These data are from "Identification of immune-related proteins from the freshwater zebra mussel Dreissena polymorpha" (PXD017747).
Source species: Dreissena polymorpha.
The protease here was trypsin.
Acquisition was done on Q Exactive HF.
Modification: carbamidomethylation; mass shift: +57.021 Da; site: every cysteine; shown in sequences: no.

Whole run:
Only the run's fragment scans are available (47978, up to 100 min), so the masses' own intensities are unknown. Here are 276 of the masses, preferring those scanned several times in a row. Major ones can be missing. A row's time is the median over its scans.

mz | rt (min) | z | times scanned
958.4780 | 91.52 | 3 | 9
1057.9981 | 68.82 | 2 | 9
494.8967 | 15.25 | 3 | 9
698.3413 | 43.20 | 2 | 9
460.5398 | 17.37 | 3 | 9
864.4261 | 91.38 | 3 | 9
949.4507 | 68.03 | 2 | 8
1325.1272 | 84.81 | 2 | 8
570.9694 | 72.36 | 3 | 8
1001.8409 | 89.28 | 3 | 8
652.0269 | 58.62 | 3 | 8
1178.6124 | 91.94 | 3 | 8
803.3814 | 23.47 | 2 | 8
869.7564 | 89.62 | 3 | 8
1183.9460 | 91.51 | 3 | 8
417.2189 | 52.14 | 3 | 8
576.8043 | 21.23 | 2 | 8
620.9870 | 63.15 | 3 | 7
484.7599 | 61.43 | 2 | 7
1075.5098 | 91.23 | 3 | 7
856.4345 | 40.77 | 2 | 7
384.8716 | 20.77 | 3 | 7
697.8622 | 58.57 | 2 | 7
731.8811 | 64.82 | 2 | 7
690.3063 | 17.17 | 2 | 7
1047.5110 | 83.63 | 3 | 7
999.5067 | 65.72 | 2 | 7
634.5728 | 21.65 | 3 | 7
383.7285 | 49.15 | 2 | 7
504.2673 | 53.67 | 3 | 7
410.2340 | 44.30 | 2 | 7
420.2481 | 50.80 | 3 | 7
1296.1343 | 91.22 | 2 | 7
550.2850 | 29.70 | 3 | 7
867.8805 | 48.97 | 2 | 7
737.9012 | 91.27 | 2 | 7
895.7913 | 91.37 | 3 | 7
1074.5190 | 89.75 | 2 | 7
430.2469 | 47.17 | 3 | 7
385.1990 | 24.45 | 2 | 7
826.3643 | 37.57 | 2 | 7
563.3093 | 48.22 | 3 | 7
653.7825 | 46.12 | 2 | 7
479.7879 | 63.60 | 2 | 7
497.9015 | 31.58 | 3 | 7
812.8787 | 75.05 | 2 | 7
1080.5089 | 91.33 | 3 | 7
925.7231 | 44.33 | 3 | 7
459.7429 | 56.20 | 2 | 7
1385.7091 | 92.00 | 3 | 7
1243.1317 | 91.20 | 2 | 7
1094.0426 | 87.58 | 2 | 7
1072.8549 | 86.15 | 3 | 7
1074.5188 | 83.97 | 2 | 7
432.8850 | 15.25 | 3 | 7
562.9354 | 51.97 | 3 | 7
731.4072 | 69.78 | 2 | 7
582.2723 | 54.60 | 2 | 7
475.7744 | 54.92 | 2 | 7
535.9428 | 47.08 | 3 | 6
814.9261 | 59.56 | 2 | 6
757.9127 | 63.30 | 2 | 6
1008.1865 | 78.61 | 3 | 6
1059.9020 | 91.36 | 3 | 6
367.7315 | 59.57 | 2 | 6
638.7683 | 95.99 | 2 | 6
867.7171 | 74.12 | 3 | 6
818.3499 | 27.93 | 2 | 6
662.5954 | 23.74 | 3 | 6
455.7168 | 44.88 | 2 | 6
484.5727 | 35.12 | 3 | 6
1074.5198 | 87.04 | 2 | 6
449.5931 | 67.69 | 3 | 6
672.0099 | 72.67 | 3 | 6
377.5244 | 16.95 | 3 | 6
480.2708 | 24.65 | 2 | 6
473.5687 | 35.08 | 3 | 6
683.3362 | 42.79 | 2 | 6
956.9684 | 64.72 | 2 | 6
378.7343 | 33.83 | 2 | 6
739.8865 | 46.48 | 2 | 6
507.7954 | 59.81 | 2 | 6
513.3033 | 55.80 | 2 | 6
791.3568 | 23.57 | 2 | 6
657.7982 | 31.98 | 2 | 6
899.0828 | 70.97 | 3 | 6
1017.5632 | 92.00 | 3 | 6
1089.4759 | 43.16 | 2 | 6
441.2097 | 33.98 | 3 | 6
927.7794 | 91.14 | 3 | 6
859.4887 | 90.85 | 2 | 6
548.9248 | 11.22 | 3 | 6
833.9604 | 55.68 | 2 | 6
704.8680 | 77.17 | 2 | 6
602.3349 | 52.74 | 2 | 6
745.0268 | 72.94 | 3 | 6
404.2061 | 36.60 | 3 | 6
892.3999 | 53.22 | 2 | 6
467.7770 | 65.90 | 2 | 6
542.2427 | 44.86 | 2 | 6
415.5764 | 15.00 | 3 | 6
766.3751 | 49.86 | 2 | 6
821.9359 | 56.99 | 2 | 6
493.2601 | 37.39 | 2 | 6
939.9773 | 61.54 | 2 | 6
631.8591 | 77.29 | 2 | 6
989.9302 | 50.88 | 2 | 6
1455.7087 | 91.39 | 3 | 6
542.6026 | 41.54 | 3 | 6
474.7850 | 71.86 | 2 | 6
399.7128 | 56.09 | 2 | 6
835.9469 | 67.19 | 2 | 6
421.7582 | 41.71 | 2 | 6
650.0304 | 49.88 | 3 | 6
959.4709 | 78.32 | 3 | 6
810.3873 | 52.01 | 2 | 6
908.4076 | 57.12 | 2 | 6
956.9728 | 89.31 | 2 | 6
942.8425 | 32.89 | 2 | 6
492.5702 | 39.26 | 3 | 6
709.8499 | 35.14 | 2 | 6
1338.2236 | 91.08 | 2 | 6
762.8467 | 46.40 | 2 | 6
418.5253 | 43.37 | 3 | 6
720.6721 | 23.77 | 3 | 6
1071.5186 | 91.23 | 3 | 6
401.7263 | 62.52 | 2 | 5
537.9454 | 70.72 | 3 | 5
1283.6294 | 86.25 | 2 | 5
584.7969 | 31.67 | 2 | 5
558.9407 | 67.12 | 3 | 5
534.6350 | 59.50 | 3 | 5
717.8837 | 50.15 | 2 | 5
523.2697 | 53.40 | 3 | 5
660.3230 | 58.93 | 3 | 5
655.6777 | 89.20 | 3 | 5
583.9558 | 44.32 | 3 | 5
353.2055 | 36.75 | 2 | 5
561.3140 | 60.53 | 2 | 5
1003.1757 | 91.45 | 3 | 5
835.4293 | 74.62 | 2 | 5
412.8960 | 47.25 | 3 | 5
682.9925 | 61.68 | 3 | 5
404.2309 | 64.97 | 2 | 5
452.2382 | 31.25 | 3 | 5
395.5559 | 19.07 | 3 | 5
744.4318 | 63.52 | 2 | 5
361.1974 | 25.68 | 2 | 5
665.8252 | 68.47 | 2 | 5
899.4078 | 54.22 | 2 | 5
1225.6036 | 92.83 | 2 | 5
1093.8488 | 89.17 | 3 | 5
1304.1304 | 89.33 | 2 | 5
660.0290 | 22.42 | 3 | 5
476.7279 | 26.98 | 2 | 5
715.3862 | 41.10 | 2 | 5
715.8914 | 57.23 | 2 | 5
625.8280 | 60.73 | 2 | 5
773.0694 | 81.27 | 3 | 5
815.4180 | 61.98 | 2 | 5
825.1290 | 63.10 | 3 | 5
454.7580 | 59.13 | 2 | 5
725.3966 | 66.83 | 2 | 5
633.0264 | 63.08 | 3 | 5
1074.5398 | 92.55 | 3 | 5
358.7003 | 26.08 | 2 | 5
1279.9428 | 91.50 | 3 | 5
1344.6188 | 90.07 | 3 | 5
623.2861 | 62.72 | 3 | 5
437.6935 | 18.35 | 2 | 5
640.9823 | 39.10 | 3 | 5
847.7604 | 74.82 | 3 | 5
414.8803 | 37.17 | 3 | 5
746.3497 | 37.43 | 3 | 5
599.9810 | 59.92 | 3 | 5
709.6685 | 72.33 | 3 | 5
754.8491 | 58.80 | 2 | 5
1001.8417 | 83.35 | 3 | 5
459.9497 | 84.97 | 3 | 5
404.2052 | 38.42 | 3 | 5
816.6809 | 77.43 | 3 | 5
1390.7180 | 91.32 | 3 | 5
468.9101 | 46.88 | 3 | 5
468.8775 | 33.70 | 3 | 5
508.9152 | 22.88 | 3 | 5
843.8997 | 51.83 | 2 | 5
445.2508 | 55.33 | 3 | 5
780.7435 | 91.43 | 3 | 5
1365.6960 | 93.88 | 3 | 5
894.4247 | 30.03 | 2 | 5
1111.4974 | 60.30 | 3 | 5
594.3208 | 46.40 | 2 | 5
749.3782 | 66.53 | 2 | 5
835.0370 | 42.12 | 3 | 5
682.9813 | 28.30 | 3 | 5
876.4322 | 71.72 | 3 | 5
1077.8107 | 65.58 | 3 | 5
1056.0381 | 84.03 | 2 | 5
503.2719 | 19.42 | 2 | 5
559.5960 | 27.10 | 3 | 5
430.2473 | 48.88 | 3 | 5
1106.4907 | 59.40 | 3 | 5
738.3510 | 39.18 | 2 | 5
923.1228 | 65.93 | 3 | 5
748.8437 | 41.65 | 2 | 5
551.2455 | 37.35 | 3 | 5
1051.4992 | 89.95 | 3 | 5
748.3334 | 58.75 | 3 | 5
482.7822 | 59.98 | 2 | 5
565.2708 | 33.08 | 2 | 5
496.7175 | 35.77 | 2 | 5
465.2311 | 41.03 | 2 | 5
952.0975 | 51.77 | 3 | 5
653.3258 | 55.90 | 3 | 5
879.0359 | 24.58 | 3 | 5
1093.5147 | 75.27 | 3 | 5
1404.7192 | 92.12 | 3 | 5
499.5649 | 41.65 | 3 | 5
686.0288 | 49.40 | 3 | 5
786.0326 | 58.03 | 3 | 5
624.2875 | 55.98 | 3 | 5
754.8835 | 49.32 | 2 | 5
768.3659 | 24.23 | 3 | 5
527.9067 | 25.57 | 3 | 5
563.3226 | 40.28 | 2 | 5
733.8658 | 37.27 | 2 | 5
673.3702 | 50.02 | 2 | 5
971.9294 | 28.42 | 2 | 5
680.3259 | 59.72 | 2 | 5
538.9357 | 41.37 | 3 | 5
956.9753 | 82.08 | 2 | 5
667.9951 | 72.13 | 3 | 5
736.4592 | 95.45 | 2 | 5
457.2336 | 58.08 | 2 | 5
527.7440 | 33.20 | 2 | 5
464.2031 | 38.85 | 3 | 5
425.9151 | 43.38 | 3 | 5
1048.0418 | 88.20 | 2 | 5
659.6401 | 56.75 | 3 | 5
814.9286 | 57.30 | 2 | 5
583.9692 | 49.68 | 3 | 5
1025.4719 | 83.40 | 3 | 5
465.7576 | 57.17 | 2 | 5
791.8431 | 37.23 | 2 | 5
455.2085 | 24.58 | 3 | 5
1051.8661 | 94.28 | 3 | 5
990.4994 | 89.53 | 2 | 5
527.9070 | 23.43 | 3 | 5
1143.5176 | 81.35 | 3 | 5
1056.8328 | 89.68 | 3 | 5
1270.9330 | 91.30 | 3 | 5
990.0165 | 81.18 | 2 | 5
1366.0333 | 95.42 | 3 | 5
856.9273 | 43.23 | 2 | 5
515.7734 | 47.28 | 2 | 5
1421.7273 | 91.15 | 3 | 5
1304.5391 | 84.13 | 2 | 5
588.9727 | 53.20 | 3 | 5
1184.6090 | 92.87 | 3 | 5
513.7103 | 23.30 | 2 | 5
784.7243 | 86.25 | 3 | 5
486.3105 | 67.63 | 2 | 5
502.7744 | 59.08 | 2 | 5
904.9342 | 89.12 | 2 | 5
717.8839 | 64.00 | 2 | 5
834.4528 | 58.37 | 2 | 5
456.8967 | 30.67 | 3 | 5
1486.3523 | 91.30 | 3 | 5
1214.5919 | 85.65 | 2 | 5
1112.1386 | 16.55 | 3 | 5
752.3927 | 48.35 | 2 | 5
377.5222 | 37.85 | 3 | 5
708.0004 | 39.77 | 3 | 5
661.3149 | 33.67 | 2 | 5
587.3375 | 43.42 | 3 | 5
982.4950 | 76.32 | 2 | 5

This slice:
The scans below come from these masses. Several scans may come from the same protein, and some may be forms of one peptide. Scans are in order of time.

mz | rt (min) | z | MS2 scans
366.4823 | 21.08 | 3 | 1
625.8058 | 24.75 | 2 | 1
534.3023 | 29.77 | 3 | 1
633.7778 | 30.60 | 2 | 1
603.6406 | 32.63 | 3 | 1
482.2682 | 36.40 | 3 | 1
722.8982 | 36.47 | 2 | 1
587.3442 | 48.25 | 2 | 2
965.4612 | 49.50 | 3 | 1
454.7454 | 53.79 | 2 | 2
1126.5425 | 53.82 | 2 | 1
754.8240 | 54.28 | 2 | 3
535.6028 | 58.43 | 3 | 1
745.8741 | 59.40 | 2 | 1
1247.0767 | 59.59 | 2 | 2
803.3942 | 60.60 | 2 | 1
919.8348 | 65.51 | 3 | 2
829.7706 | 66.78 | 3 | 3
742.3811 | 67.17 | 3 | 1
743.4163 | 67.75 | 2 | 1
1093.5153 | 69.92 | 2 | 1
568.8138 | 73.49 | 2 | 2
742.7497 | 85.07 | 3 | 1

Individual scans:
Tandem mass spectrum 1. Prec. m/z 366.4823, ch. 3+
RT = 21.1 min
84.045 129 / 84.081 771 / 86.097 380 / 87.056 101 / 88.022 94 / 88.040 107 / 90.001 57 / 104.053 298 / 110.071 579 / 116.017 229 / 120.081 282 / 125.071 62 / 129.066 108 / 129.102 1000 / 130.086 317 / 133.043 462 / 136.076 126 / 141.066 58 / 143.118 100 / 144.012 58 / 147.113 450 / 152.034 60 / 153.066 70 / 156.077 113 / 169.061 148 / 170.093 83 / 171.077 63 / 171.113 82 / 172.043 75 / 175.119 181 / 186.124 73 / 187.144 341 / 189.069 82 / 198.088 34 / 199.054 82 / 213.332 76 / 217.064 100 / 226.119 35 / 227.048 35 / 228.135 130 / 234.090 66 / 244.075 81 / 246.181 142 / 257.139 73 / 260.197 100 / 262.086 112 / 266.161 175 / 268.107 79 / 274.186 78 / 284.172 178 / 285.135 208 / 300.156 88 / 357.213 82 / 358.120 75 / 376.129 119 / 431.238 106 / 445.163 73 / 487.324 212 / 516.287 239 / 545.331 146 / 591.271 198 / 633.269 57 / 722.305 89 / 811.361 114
Fragment ions: [(84.081, "imm. K-NH3"), (87.056, "imm. N"), (104.053, "imm. M"), (110.071, "imm. H"), (120.081, "imm. F"), (129.102, "y1-H2O+"), (130.086, "y1-NH3+"), (133.043, "a1+"), (147.113, "y1+"), (234.090, "a2+"), (244.075, "b2-H2O+"), (262.086, "b2+"), (266.161, "y2-H2O+"), (284.172, "y2+"), (358.120, "b3-H2O+"), (376.129, "b3+"), (431.238, "y3+"), (445.163, "CFH internal"), (591.271, "y4+"), (722.305, "y5+")]
Peptide: CTNMCFHK
Confidence in the match: 99%
Other contenders: none

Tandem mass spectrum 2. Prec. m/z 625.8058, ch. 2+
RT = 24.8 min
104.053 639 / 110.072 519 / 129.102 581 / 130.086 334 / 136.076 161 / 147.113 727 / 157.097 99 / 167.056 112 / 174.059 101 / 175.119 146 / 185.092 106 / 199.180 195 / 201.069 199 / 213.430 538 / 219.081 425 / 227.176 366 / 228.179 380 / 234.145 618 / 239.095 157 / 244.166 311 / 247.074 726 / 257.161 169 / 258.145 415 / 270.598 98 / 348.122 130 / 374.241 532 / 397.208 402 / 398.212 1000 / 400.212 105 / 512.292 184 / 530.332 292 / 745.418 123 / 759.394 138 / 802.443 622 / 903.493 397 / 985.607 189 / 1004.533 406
Fragment ions: [(104.053, "imm. M"), (129.102, "y1-H2O+"), (130.086, "y1-NH3+"), (147.113, "y1+"), (157.097, "GV internal"), (219.081, "a2+"), (247.074, "b2+"), (257.161, "y2-H2O+"), (258.145, "y2-NH3+"), (348.122, "b3+"), (374.241, "y3+"), (530.332, "y5+"), (745.418, "y7+"), (802.443, "y8+"), (903.493, "y9+"), (1004.533, "y10+")]
Peptide: MDTTGSQGVVQK
Confidence in the match: 99%
Other contenders: none

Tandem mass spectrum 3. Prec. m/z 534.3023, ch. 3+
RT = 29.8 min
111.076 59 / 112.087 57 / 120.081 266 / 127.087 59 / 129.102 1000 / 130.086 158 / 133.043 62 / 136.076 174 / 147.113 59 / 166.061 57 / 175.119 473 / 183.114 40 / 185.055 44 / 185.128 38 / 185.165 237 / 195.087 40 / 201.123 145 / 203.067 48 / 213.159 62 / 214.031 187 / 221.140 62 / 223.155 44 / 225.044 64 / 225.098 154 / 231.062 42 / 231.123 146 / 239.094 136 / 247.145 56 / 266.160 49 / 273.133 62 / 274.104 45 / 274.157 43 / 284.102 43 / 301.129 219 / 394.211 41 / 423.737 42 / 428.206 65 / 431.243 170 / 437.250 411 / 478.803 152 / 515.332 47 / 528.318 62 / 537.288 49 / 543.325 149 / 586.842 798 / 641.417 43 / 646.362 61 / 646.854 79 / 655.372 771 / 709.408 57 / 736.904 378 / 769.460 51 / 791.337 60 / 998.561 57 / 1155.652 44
Fragment ions: [(112.087, "imm. R-NH3"), (136.076, "imm. Y"), (175.119, "y1+"), (225.098, "HS internal"), (273.133, "YH-CO internal"), (274.104, "SEG internal"), (274.157, "b2-H2O+"), (301.129, "YH internal"), (437.250, "y11+++"), (478.803, "y8++"), (543.325, "y9++"), (586.842, "y10++"), (646.362, "y11-H2O++"), (646.854, "y11-NH3++"), (655.372, "y11++"), (736.904, "y12++"), (1155.652, "y10-NH3+")]
Peptide: KYHSEGIQLTIRR
Confidence in the match: 99%
Other contenders: none

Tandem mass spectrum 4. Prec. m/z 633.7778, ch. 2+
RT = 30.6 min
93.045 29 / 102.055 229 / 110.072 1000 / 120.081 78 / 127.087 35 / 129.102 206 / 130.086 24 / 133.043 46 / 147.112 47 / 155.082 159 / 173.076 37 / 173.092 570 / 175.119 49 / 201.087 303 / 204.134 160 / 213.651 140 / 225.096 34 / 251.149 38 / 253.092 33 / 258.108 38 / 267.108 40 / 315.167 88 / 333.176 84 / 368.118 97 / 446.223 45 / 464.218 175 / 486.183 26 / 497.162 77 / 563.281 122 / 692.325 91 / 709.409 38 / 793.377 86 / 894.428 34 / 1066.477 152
Fragment ions: [(102.055, "imm. E"), (129.102, "y1-H2O+"), (130.086, "y1-NH3+"), (147.112, "y1+"), (173.092, "a2+"), (201.087, "b2+"), (204.134, "y2+"), (258.108, "b3+"), (315.167, "y3-H2O+"), (333.176, "y3+"), (464.218, "y4+"), (563.281, "y5+"), (692.325, "y6+"), (793.377, "y7+"), (894.428, "y8+"), (1066.477, "y10+")]
Peptide: AEGDTTEVMEGK
Confidence in the match: 99%
Other contenders: none

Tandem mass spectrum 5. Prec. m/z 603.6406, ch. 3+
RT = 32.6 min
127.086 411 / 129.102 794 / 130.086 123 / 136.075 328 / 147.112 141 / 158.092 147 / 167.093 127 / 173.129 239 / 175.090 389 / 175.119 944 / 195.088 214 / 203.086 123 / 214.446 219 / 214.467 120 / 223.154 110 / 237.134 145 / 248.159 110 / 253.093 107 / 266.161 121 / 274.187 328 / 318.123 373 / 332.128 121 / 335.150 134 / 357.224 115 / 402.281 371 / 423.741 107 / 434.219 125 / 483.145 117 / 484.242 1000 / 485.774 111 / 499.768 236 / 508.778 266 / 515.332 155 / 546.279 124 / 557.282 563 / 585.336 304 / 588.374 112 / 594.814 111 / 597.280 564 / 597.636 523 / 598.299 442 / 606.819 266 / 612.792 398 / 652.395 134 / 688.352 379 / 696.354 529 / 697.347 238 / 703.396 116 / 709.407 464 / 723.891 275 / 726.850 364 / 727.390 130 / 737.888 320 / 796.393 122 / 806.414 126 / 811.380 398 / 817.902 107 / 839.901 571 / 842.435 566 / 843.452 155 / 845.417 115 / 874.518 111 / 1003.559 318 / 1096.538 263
Fragment ions: [(136.075, "imm. Y"), (158.092, "y1-NH3+"), (173.129, "a2+"), (175.119, "y1+"), (318.123, "y2-NH3+"), (335.150, "y2+"), (357.224, "b3+"), (434.219, "y3+"), (484.242, "y7++"), (499.768, "b9++"), (557.282, "b10++"), (585.336, "b5+"), (597.280, "y4+"), (597.636, "precursor-H2O+++"), (598.299, "b11-NH3++"), (606.819, "b11++"), (612.792, "y10++"), (688.352, "b12++"), (696.354, "y5+"), (709.407, "b7-H2O+"), (726.850, "y12++"), (737.888, "b13++"), (796.393, "y13-NH3++"), (811.380, "y6+"), (817.902, "b14++"), (839.901, "y14-NH3++"), (842.435, "b8+"), (1096.538, "b10-NH3+")]
Peptide: ISRVEAADRDVYVCR
Confidence in the match: 99%
Other contenders: none

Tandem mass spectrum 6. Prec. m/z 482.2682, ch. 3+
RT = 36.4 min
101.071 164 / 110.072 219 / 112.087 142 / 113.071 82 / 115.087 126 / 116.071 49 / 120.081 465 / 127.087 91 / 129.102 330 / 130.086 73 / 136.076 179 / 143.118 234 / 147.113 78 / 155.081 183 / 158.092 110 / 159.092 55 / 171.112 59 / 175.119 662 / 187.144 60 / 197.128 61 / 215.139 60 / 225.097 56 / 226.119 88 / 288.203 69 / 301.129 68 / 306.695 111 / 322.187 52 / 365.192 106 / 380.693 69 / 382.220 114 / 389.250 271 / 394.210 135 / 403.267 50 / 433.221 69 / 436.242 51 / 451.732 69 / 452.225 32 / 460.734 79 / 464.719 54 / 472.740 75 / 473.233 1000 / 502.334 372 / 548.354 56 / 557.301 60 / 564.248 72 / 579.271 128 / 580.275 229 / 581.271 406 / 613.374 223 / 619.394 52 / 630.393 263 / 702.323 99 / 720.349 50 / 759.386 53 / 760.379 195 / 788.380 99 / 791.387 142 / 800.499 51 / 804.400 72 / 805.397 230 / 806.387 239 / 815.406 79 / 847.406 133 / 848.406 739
Fragment ions: [(101.071, "imm. Q"), (110.072, "imm. H"), (112.087, "imm. R-NH3"), (136.076, "imm. Y"), (158.092, "y1-NH3+"), (175.119, "y1+"), (288.203, "y2+"), (306.695, "y5-H2O++"), (389.250, "y3+"), (502.334, "y4+"), (630.393, "y5+"), (702.323, "b6+"), (800.499, "y7+"), (815.406, "b7+")]
Peptide: KYHSEGIQLTIR
Confidence in the match: 99%
Other contenders: none

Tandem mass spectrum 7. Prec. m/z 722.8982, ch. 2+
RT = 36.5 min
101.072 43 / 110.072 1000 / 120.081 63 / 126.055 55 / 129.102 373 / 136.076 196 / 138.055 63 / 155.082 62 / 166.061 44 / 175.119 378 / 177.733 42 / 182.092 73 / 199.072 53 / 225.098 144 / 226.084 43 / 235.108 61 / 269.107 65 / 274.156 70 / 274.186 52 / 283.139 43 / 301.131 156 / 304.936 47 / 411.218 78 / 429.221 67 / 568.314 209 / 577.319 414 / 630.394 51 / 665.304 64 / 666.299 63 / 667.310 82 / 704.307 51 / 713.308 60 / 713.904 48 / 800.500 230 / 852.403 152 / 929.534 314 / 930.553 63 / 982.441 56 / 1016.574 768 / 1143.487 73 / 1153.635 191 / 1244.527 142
The same neutral mass as scan 6, at another charge and at about the same time. The peaks in common include that scan's y1+, y5+ and y7+.
Fragment ions: [(101.072, "imm. Q"), (110.072, "imm. H"), (136.076, "imm. Y"), (175.119, "y1+"), (225.098, "HS internal"), (274.156, "b2-H2O+"), (301.131, "YH internal"), (411.218, "b3-H2O+"), (429.221, "b3+"), (568.314, "y10-H2O++"), (577.319, "y10++"), (630.394, "y5+"), (800.500, "y7+"), (929.534, "y8+"), (1016.574, "y9+"), (1153.635, "y10+")]
Peptide: KYHSEGIQLTIR
Confidence in the match: 99%
Other contenders: none

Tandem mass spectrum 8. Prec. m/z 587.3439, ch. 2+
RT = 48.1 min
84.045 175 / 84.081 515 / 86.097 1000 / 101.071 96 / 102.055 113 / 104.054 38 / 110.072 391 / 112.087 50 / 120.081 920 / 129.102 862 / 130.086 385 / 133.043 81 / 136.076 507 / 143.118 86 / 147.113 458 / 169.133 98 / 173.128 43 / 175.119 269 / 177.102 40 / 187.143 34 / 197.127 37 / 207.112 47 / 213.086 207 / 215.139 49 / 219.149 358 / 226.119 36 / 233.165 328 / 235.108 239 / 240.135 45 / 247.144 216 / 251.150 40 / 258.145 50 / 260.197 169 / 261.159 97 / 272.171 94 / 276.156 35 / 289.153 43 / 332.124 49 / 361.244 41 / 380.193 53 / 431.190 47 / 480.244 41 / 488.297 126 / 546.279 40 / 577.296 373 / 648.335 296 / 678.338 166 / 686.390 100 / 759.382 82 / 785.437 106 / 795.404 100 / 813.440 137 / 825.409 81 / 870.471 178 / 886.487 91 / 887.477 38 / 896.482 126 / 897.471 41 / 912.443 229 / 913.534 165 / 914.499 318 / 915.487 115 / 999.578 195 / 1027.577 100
Fragment ions: no assignments
Peptide: none found

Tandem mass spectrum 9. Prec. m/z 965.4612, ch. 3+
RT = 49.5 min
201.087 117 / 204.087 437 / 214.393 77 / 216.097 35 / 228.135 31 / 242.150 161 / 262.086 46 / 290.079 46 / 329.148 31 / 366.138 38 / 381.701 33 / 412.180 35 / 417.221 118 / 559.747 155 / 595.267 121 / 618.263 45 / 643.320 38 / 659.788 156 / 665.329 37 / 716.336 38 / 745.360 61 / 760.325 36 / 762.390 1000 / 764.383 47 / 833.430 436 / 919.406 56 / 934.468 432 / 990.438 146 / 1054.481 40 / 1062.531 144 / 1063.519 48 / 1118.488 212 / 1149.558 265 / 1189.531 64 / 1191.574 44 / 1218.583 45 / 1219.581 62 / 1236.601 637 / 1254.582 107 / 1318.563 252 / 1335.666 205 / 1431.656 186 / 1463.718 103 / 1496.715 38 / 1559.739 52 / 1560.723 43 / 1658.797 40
Fragment ions: [(201.087, "b2+"), (216.097, "SQ internal"), (228.135, "QV internal"), (242.150, "LQ internal"), (329.148, "EAQ internal"), (381.701, "y6++"), (412.180, "b5-H2O+"), (417.221, "y3+"), (559.747, "b11++"), (595.267, "b12++"), (643.320, "b7+"), (659.788, "b13++"), (665.329, "y5+"), (716.336, "b14++"), (745.360, "y6-NH3+"), (762.390, "y6+"), (833.430, "y7+"), (919.406, "b9+"), (934.468, "y8+"), (990.438, "b10+"), (1062.531, "y9+"), (1118.488, "b11+"), (1149.558, "y10+"), (1189.531, "b12+"), (1218.583, "y11-H2O+"), (1219.581, "y11-NH3+"), (1236.601, "y11+"), (1318.563, "b13+"), (1335.666, "y12+"), (1431.656, "b14+"), (1463.718, "y13+"), (1559.739, "b15+"), (1658.797, "b16+")]
Peptide: AESAAGRM(ox)EAQAELQVSSQTAPTFNQR
Confidence in the match: 99%
Other contenders: none

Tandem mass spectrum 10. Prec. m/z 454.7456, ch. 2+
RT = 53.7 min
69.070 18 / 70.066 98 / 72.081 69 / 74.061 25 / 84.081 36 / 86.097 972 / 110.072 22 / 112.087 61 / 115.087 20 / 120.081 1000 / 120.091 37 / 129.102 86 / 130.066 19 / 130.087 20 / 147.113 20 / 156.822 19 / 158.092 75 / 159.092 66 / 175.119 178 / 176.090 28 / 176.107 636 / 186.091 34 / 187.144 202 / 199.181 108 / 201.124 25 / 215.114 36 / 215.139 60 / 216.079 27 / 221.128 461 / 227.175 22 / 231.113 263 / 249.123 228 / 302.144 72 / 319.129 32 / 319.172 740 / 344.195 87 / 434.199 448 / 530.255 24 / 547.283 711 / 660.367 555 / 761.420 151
Fragment ions: [(74.061, "imm. T"), (86.097, "imm. L/I"), (112.087, "imm. R-NH3"), (120.081, "imm. F"), (158.092, "y1-NH3+"), (175.119, "y1+"), (187.144, "TI-CO internal"), (199.181, "IL-CO internal"), (215.114, "y2-NH3+"), (215.139, "TI internal"), (221.128, "a2+"), (227.175, "IL internal"), (231.113, "b2-H2O+"), (249.123, "b2+"), (302.144, "y3-NH3+"), (319.172, "y3+"), (344.195, "b3-H2O+"), (434.199, "y4+"), (530.255, "y5-NH3+"), (547.283, "y5+"), (660.367, "y6+"), (761.420, "y7+")]
Peptide: FTILDSGR
Confidence in the match: 99%
Other contenders: none

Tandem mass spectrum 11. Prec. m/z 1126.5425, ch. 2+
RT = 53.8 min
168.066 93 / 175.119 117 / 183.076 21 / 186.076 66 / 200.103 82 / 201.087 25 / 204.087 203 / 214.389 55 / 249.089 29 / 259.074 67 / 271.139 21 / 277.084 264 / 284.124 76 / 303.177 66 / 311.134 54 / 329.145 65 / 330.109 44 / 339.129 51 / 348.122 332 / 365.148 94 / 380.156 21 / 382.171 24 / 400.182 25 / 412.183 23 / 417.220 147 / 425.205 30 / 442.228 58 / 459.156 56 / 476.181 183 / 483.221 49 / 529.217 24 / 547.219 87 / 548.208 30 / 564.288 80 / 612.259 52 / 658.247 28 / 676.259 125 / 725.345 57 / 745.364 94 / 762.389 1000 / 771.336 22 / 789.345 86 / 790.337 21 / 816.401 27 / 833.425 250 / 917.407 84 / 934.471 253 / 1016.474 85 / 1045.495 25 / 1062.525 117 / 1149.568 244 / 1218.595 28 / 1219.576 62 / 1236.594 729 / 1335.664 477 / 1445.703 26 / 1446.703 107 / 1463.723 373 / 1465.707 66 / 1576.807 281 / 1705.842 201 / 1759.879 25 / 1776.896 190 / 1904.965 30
Compared with scan 9, the neutral mass is about 642.29 Da lighter. The peaks in common include scan 9's y6+, y7+, y8+, y9+, y10+, y11+, y12+ and y13+. Moved by the same mass: that scan's b13+ to 676.259 (b6+ here).
Fragment ions: [(175.119, "y1+"), (183.076, "EA-H2O internal"), (200.103, "AQ internal"), (201.087, "EA internal"), (249.089, "a2+"), (259.074, "b2-H2O+"), (271.139, "AQA internal"), (277.084, "b2+"), (284.124, "b3-CH4SO+"), (303.177, "y2+"), (311.134, "EAQ-H2O internal"), (329.145, "EAQ internal"), (330.109, "b3-H2O+"), (348.122, "b3+"), (400.182, "EAQA internal"), (412.183, "b4-CH4SO+"), (417.220, "y3+"), (442.228, "QAEL internal"), (459.156, "b4-NH3+"), (476.181, "b4+"), (483.221, "b5-CH4SO+"), (547.219, "b5+"), (564.288, "y4+"), (612.259, "b6-CH4SO+"), (658.247, "b6-H2O+"), (676.259, "b6+"), (725.345, "b7-CH4SO+"), (745.364, "y6-NH3+"), (762.389, "y6+"), (771.336, "b7-H2O+"), (789.345, "b7+"), (816.401, "y7-NH3+"), (833.425, "y7+"), (917.407, "b8+"), (934.471, "y8+"), (1016.474, "b9+"), (1045.495, "y9-NH3+"), (1062.525, "y9+"), (1149.568, "y10+"), (1218.595, "y11-H2O+"), (1219.576, "y11-NH3+"), (1236.594, "y11+"), (1335.664, "y12+"), (1445.703, "y13-H2O+"), (1446.703, "y13-NH3+"), (1463.723, "y13+"), (1576.807, "y14+"), (1705.842, "y15+"), (1776.896, "y16+")]
Peptide: M(ox)EAQAELQVSSQTAPTFNQR
Confidence in the match: 90%
Other contenders: none

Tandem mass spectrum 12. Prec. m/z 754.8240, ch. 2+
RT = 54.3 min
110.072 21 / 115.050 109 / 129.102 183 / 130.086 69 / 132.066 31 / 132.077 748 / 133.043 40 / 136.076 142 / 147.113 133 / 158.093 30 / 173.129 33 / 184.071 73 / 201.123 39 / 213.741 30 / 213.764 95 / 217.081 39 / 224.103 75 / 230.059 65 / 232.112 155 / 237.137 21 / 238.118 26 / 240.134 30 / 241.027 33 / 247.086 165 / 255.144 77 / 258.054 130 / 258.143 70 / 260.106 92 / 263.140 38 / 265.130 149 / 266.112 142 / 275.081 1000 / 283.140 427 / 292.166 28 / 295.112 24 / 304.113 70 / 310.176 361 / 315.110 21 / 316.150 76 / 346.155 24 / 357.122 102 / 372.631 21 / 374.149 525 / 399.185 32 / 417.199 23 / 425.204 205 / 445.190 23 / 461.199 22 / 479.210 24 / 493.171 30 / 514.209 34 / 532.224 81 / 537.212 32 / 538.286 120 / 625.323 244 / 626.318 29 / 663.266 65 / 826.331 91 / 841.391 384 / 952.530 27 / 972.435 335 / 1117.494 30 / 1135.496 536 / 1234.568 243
Fragment ions: [(129.102, "y1-H2O+"), (130.086, "y1-NH3+"), (133.043, "imm. C(cam)"), (136.076, "imm. Y"), (147.113, "y1+"), (173.129, "SL-CO internal"), (201.123, "SL internal"), (217.081, "SE internal"), (232.112, "CV-CO internal"), (247.086, "a2+"), (258.054, "b2-NH3+"), (260.106, "CV internal"), (263.140, "VY internal"), (275.081, "b2+"), (292.166, "y2-H2O+"), (295.112, "YM internal"), (304.113, "SES internal"), (310.176, "y2+"), (316.150, "SLD internal"), (346.155, "a3+"), (357.122, "b3-NH3+"), (374.149, "b3+"), (417.199, "SESL internal"), (425.204, "y3+"), (445.190, "ESLD internal"), (479.210, "SLDY internal"), (537.212, "b4+"), (538.286, "y4+"), (625.323, "y5+"), (841.391, "y7+"), (972.435, "y8+"), (1117.494, "y9-H2O+"), (1135.496, "y9+"), (1234.568, "y10+")]
Peptide: NCVYMSESLDYK
Confidence in the match: 99%
Other contenders: none

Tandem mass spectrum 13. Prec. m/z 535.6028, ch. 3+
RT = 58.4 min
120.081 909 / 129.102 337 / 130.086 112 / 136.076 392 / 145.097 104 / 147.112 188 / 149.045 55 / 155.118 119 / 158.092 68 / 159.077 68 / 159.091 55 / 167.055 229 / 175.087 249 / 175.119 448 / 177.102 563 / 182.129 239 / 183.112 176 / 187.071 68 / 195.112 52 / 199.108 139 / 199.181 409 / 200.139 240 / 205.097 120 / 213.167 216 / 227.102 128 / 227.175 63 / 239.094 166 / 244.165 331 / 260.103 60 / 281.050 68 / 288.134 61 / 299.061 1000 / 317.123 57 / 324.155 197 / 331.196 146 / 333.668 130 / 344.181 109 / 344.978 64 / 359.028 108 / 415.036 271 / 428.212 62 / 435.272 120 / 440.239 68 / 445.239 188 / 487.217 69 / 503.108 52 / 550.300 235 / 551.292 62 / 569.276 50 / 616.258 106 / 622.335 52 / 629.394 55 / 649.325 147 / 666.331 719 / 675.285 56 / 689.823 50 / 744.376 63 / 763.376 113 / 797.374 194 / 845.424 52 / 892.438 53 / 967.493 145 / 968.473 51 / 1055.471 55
Fragment ions: [(120.081, "imm. F"), (129.102, "y1-H2O+"), (130.086, "y1-NH3+"), (136.076, "imm. Y"), (147.112, "y1+"), (199.181, "a2+"), (227.175, "b2+"), (244.165, "y2+"), (324.155, "PPE internal"), (331.196, "y3+"), (428.212, "y4-NH3+"), (445.239, "y4+"), (487.217, "PPEY internal"), (616.258, "PPEYE internal"), (649.325, "y6+"), (689.823, "y12++"), (763.376, "y7+"), (1055.471, "y9+")]
Peptide: LLPPEYENGFNSPK
Confidence in the match: 99%
Other contenders: none

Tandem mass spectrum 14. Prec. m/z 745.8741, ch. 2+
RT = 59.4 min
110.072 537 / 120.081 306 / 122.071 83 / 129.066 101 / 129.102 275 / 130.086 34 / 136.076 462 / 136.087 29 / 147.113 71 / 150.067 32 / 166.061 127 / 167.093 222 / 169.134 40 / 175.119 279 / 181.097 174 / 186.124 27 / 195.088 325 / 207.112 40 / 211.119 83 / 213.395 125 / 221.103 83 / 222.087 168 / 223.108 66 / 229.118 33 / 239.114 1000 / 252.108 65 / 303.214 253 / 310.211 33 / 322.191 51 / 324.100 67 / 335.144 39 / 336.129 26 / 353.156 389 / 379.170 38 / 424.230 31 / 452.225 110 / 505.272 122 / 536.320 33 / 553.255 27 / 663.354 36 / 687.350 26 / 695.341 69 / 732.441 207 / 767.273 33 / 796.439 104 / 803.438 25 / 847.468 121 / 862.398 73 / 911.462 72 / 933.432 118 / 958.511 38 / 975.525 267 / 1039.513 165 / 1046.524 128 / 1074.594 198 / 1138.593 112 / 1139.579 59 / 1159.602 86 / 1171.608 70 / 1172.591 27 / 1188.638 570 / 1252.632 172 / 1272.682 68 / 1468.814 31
Fragment ions: [(110.072, "imm. H"), (120.081, "imm. F"), (175.119, "y1+"), (211.119, "a2+"), (221.103, "b2-H2O+"), (229.118, "DL internal"), (239.114, "b2+"), (252.108, "HN internal"), (322.191, "y2+"), (335.144, "b3-H2O+"), (336.129, "b3-NH3+"), (353.156, "b3+"), (424.230, "a4+"), (452.225, "b4+"), (536.320, "y4+"), (732.441, "y6-CH4SO+"), (796.439, "y6+"), (847.468, "y7-CH4SO+"), (911.462, "y7+"), (975.525, "y8-CH4SO+"), (1039.513, "y8+"), (1074.594, "y9-CH4SO+"), (1138.593, "y9+"), (1188.638, "y10-CH4SO+"), (1252.632, "y10+")]
Peptide: THNVQDLM(ox)TLFR
Confidence in the match: 99%
Other contenders: none

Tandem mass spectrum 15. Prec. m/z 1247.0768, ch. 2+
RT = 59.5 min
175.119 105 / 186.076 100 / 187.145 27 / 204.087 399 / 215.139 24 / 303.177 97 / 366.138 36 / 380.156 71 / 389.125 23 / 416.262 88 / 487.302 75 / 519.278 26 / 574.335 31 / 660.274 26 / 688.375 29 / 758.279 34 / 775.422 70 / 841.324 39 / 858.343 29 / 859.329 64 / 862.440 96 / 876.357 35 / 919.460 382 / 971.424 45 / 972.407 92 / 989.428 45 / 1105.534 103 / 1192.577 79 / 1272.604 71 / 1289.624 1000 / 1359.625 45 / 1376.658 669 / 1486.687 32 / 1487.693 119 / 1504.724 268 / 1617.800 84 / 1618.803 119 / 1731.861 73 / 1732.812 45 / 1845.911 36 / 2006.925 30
Fragment ions: [(175.119, "y1+"), (187.145, "a2+"), (215.139, "b2+"), (303.177, "y2+"), (389.125, "CNN internal"), (416.262, "y3+"), (487.302, "y4+"), (574.335, "y5+"), (688.375, "y6+"), (858.343, "b8-H2O+"), (859.329, "b8-NH3+"), (862.440, "y8+"), (876.357, "b8+"), (919.460, "y9+"), (971.424, "b9-H2O+"), (972.407, "b9-NH3+"), (989.428, "b9+"), (1105.534, "y10+"), (1192.577, "y11+"), (1272.604, "y12-NH3+"), (1289.624, "y12+"), (1359.625, "y13-NH3+"), (1376.658, "y13+"), (1486.687, "y14-H2O+"), (1487.693, "y14-NH3+"), (1504.724, "y14+"), (1617.800, "y15+"), (1618.803, "y15+ isotope"), (1731.861, "y16+"), (1845.911, "y17+")]
Peptide: TLDGTCNNLQSPSWGSSNSALQR
Confidence in the match: 99%
Other contenders: none

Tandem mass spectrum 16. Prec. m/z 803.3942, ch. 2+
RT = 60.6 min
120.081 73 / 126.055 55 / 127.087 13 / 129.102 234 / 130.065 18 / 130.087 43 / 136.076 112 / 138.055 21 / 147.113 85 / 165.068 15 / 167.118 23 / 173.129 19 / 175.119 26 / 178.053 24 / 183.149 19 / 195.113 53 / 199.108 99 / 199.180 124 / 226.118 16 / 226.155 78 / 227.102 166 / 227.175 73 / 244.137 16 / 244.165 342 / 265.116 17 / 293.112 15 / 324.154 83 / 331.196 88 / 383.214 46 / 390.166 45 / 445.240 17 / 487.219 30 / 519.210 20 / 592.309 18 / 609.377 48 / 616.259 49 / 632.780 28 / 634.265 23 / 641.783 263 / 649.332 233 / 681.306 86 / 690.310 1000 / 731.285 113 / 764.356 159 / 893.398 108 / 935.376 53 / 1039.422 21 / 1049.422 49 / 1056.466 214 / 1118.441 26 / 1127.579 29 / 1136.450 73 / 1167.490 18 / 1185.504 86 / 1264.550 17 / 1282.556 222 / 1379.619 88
Against scan 13, this peptide measures about 0.99 Da heavier. The peaks in common include that scan's b2+, y1+, y2+, y3+, y4+ and y6+. Moved by the same mass, divided by the ion's charge: scan 13's y7+ to 764.356, y9+ to 1056.466, y12++ to 690.310.
Fragment ions: [(120.081, "imm. F"), (129.102, "y1-H2O+"), (130.087, "y1-NH3+"), (136.076, "imm. Y"), (147.113, "y1+"), (167.118, "PP-CO internal"), (195.113, "PP internal"), (199.108, "PE-CO internal"), (199.180, "a2+"), (226.155, "y2-H2O+"), (227.102, "PE internal"), (227.175, "b2+"), (244.165, "y2+"), (265.116, "EY-CO internal"), (293.112, "EY internal"), (324.154, "PPE internal"), (331.196, "y3+"), (390.166, "PEY internal"), (445.240, "y4+"), (487.219, "PPEY internal"), (519.210, "PEYE internal"), (592.309, "y5+"), (616.259, "PPEYE internal"), (632.780, "y11-H2O++"), (641.783, "y11++"), (649.332, "y6+"), (681.306, "y12-H2O++"), (690.310, "y12++"), (731.285, "PPEYEN(deam) internal"), (764.356, "y7+"), (893.398, "y8+"), (1056.466, "y9+"), (1167.490, "y10-H2O+"), (1185.504, "y10+"), (1264.550, "y11-H2O+"), (1282.556, "y11+"), (1379.619, "y12+")]
Peptide: LLPPEYEN(deam)GFNSPK
Confidence in the match: 99%
Other contenders: none

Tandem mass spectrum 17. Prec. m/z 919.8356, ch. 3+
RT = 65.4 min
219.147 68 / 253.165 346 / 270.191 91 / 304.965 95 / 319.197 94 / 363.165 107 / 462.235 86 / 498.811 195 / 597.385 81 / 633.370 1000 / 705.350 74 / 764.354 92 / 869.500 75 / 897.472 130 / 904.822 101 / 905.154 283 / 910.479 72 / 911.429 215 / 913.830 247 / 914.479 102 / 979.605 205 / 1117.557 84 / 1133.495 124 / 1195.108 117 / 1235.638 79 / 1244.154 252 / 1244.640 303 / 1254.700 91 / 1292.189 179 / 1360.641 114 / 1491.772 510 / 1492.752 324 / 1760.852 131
Fragment ions: [(253.165, "b2-NH3+"), (270.191, "b2+"), (498.811, "b9++"), (633.370, "b12++"), (705.350, "y6+"), (913.830, "precursor-NH3+++"), (979.605, "b9-NH3+"), (1117.557, "y10+"), (1235.638, "y23-NH3++"), (1244.154, "y23++"), (1491.772, "y13+"), (1760.852, "y16+")]
Peptide: LRVTTAVVRPGDQFVNNAIQTATER picked at isotope +1
Confidence in the match: 60%
Other contenders: anything else, 40%

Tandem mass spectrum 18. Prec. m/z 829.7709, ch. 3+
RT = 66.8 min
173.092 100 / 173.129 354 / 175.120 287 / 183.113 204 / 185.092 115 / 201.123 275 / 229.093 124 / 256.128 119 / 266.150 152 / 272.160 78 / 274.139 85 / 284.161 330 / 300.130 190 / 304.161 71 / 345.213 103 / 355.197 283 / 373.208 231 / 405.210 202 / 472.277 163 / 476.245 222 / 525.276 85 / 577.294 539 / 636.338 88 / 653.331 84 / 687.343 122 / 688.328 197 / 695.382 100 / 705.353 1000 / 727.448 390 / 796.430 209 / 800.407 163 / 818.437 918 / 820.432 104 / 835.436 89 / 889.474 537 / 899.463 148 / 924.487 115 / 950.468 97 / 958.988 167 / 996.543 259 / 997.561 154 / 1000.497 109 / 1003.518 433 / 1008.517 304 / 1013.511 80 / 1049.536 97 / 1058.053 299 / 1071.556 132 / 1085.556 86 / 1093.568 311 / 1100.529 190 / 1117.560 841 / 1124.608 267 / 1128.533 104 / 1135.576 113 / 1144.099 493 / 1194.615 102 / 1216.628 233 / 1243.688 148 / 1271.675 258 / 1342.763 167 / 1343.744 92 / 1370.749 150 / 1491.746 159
Fragment ions: [(173.092, "TA internal"), (173.129, "a2+"), (175.120, "y1+"), (183.113, "b2-H2O+"), (201.123, "b2+"), (229.093, "NN internal"), (256.128, "TTA-H2O internal"), (272.160, "TAV internal"), (274.139, "TTA internal"), (284.161, "b3-H2O+"), (300.130, "NNA internal"), (304.161, "y2+"), (345.213, "a4+"), (355.197, "b4-H2O+"), (373.208, "b4+"), (405.210, "y3+"), (472.277, "b5+"), (476.245, "y4+"), (577.294, "y5+"), (636.338, "b12++"), (687.343, "y6-H2O+"), (688.328, "y6-NH3+"), (705.353, "y6+"), (727.448, "b7+"), (818.437, "y7+"), (835.436, "b16++"), (889.474, "y8+"), (950.468, "y17-NH3++"), (958.988, "y17++"), (996.543, "b10+"), (1003.518, "y9+"), (1008.517, "y18++"), (1049.536, "y19-NH3++"), (1058.053, "y19++"), (1093.568, "y20++"), (1100.529, "y10-NH3+"), (1117.560, "y10+"), (1124.608, "b11+"), (1135.576, "y21-NH3++"), (1144.099, "y21++"), (1194.615, "y22++"), (1216.628, "y11+"), (1243.688, "a12+"), (1271.675, "b12+"), (1370.749, "b13+"), (1491.746, "y13+")]
Peptide: VTTAVVRPGDQFVNNAIQTATER
Confidence in the match: 99%
Other contenders: none

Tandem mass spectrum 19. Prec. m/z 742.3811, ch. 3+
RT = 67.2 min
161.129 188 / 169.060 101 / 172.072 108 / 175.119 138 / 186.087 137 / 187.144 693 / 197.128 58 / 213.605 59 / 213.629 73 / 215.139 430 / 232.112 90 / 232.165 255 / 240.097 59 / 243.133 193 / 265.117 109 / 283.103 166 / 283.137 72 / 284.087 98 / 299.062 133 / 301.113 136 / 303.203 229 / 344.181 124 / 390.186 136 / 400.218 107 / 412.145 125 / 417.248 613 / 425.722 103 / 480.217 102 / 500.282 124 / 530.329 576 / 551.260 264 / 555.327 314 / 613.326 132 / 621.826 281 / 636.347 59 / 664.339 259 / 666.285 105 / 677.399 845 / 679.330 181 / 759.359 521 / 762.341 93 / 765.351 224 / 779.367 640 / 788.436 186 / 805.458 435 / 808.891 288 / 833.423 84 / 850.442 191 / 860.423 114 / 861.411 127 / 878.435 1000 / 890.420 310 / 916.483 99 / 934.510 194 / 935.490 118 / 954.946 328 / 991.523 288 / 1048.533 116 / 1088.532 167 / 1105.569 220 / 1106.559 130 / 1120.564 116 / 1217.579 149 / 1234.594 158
Fragment ions: no assignments
Peptide: no confident match

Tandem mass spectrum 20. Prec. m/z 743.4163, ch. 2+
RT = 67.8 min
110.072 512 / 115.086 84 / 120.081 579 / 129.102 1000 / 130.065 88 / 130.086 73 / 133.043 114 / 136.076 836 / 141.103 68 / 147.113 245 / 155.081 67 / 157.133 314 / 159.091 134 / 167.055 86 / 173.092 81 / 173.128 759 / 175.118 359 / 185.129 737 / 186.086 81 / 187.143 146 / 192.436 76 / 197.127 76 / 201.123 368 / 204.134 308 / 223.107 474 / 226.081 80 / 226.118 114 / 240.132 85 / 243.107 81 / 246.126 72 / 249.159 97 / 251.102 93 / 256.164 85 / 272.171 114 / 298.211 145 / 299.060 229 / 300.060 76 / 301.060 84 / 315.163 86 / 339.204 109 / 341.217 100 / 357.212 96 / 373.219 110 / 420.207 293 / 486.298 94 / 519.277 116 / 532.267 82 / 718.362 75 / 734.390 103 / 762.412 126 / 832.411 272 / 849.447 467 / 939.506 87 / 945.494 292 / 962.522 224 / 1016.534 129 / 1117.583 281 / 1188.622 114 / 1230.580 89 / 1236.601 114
Fragment ions: [(129.102, "y1-H2O+"), (130.086, "y1-NH3+"), (147.113, "y1+"), (157.133, "a2+"), (185.129, "b2+"), (204.134, "y2+"), (256.164, "AIA internal"), (298.211, "b3+"), (315.163, "y3-H2O+"), (357.212, "AIAT internal"), (420.207, "y4+"), (519.277, "y5+"), (718.362, "y7+"), (832.411, "y8+"), (945.494, "y9+"), (1016.534, "y10+"), (1117.583, "y11+"), (1188.622, "y12+")]
Peptide: IAIATALNQAVSEGK
Confidence in the match: 99%
Other contenders: none

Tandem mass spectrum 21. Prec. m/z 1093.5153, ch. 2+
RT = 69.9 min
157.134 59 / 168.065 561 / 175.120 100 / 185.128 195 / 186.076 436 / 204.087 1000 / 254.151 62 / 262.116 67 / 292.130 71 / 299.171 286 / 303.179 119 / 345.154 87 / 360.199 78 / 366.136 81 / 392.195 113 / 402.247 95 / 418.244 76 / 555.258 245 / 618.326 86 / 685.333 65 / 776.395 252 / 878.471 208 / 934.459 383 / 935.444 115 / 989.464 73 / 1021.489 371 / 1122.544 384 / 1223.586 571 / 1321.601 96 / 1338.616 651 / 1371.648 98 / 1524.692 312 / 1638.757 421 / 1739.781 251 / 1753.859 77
Fragment ions: [(157.134, "a2+"), (175.120, "y1+"), (185.128, "b2+"), (299.171, "b3+"), (303.179, "y3+"), (402.247, "y4+"), (618.326, "y6+"), (776.395, "y8+"), (934.459, "y10+"), (1021.489, "y11+"), (1122.544, "y12+"), (1223.586, "y13+"), (1321.601, "y14-NH3+"), (1338.616, "y14+"), (1524.692, "y15+"), (1638.757, "y16+"), (1739.781, "y17+")]
Peptide: ALNFTNWDTTSGTGTSEVGAR picked at isotope +1
Confidence in the match: 99%
Other contenders: none

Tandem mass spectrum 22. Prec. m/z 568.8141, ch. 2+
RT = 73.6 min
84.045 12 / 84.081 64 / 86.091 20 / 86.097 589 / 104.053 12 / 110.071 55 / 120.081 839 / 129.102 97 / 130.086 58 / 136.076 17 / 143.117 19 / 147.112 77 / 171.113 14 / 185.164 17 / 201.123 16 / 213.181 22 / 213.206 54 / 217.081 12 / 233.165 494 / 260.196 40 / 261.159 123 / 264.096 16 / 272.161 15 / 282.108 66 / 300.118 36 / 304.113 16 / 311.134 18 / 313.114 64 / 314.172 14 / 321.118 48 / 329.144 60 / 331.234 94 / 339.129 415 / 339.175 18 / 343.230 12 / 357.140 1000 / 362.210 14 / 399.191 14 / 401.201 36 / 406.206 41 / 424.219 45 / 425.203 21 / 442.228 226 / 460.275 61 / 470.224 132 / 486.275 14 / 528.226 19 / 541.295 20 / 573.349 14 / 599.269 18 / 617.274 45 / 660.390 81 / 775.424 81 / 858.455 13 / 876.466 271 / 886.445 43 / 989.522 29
Fragment ions: no assignments
Peptide: none found

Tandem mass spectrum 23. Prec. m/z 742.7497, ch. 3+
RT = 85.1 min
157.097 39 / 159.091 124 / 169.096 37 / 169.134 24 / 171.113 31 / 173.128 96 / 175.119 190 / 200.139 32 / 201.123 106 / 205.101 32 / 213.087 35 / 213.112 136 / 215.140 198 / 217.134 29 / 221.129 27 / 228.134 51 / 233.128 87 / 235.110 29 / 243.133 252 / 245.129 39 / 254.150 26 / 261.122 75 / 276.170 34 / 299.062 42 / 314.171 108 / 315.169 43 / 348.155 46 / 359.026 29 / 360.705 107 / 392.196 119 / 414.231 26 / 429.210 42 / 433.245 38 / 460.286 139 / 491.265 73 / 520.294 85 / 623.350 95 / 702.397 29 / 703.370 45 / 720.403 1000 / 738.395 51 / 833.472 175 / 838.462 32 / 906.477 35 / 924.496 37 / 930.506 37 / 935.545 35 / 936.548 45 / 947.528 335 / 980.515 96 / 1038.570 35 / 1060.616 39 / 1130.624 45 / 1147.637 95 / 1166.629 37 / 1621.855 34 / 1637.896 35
Fragment ions: [(173.128, "SL-CO internal"), (175.119, "y1+"), (200.139, "LN-CO internal"), (201.123, "SL internal"), (215.140, "a2+"), (217.134, "PF-CO internal"), (228.134, "LN internal"), (233.128, "PY-CO internal"), (243.133, "b2+"), (245.129, "PF internal"), (261.122, "PY internal"), (276.170, "FK internal"), (314.171, "b3+"), (315.169, "SLN internal"), (348.155, "EAF internal"), (360.705, "y6++"), (392.196, "PFF internal"), (414.231, "VSLN internal"), (460.286, "y4+"), (491.265, "PFFV internal"), (520.294, "FKPF internal"), (623.350, "y5+"), (702.397, "y6-H2O+"), (703.370, "y6-NH3+"), (720.403, "y6+"), (930.506, "y8-NH3+"), (947.528, "y8+"), (980.515, "b8+"), (1060.616, "y9+"), (1130.624, "y10-NH3+"), (1147.637, "y10+"), (1166.629, "b10+"), (1637.896, "y14+")]
Peptide: IEAFKPFFVSLNLPYSVVR
Confidence in the match: 99%
Other contenders: none

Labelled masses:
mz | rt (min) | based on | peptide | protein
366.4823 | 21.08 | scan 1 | CTNMCFHK | Peroxidasin (A0A9D4CW58)
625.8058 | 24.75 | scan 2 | MDTTGSQGVVQK | Integrin beta (A0A9D4HFH2)
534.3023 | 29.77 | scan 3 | KYHSEGIQLTIRR | Peroxidasin (A0A9D4CW58)
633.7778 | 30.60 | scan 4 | AEGDTTEVMEGK | a variant or close relative of Integrin beta (A0A9D4HFH2)
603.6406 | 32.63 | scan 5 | ISRVEAADRDVYVCR | Peroxidasin (A0A9D4CW58)
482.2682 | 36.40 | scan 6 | KYHSEGIQLTIR | Peroxidasin (A0A9D4CW58)
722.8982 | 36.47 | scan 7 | KYHSEGIQLTIR | Peroxidasin (A0A9D4CW58)
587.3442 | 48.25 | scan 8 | no label | -
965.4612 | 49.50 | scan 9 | AESAAGRM(ox)EAQAELQVSSQTAPTFNQR | Peroxidasin (A0A9D4CW58)
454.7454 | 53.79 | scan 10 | FTILDSGR | Peroxidasin (A0A9D4CW58)
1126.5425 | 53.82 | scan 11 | M(ox)EAQAELQVSSQTAPTFNQR | Peroxidasin (A0A9D4CW58)
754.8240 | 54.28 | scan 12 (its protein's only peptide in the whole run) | NCVYMSESLDYK | C-type lectin domain-containing protein (A0A9D4R7F3) (rests on one peptide)
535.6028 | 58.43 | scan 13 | LLPPEYENGFNSPK | Peroxidasin (A0A9D4CW58)
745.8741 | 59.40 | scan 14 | THNVQDLM(ox)TLFR | Peroxidasin (A0A9D4CW58)
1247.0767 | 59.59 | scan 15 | TLDGTCNNLQSPSWGSSNSALQR | Peroxidasin (A0A9D4CW58)
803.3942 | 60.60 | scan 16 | LLPPEYEN(deam)GFNSPK | Peroxidasin (A0A9D4CW58)
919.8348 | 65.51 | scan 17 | LRVTTAVVRPGDQFVNNAIQTATER picked at isotope +1 (uncertain) | Peroxidasin (A0A9D4CW58), if the peptide is right
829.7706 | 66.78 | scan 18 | VTTAVVRPGDQFVNNAIQTATER | Peroxidasin (A0A9D4CW58)
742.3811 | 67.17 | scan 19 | no label | -
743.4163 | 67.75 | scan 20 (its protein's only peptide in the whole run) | IAIATALNQAVSEGK | Urocanate hydratase (A0A9D4MSN1) (rests on one peptide)
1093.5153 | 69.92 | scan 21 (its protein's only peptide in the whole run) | ALNFTNWDTTSGTGTSEVGAR picked at isotope +1 | C-type lectin domain-containing protein (A0A9D4R7F3) (rests on one peptide)
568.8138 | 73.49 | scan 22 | no label | -
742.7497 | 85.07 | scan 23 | IEAFKPFFVSLNLPYSVVR | CD109 antigen (A0A9D4K9B4)

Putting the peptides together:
- Scans 1, 3, 5, 6, 7, 9, 10, 11, 13, 14, 15, 16 and 18: 11 peptides of Peroxidasin (DPMN_039541, A0A9D4CW58). These scans cover residues 23-30, 34-75, 116-128, 156-178, 196-207, 276-283 and 287-323 of its 1017 residues. Scan 17 may belong here too.
- Scans 2 and 4: 2 peptides of Integrin beta (DPMN_058426, A0A9D4HFH2) or of its close relatives.
- Scans 12 and 21: 2 peptides of C-type lectin domain-containing protein (DPMN_099175, A0A9D4R7F3). These scans cover residues 43-75 of its 93 residues.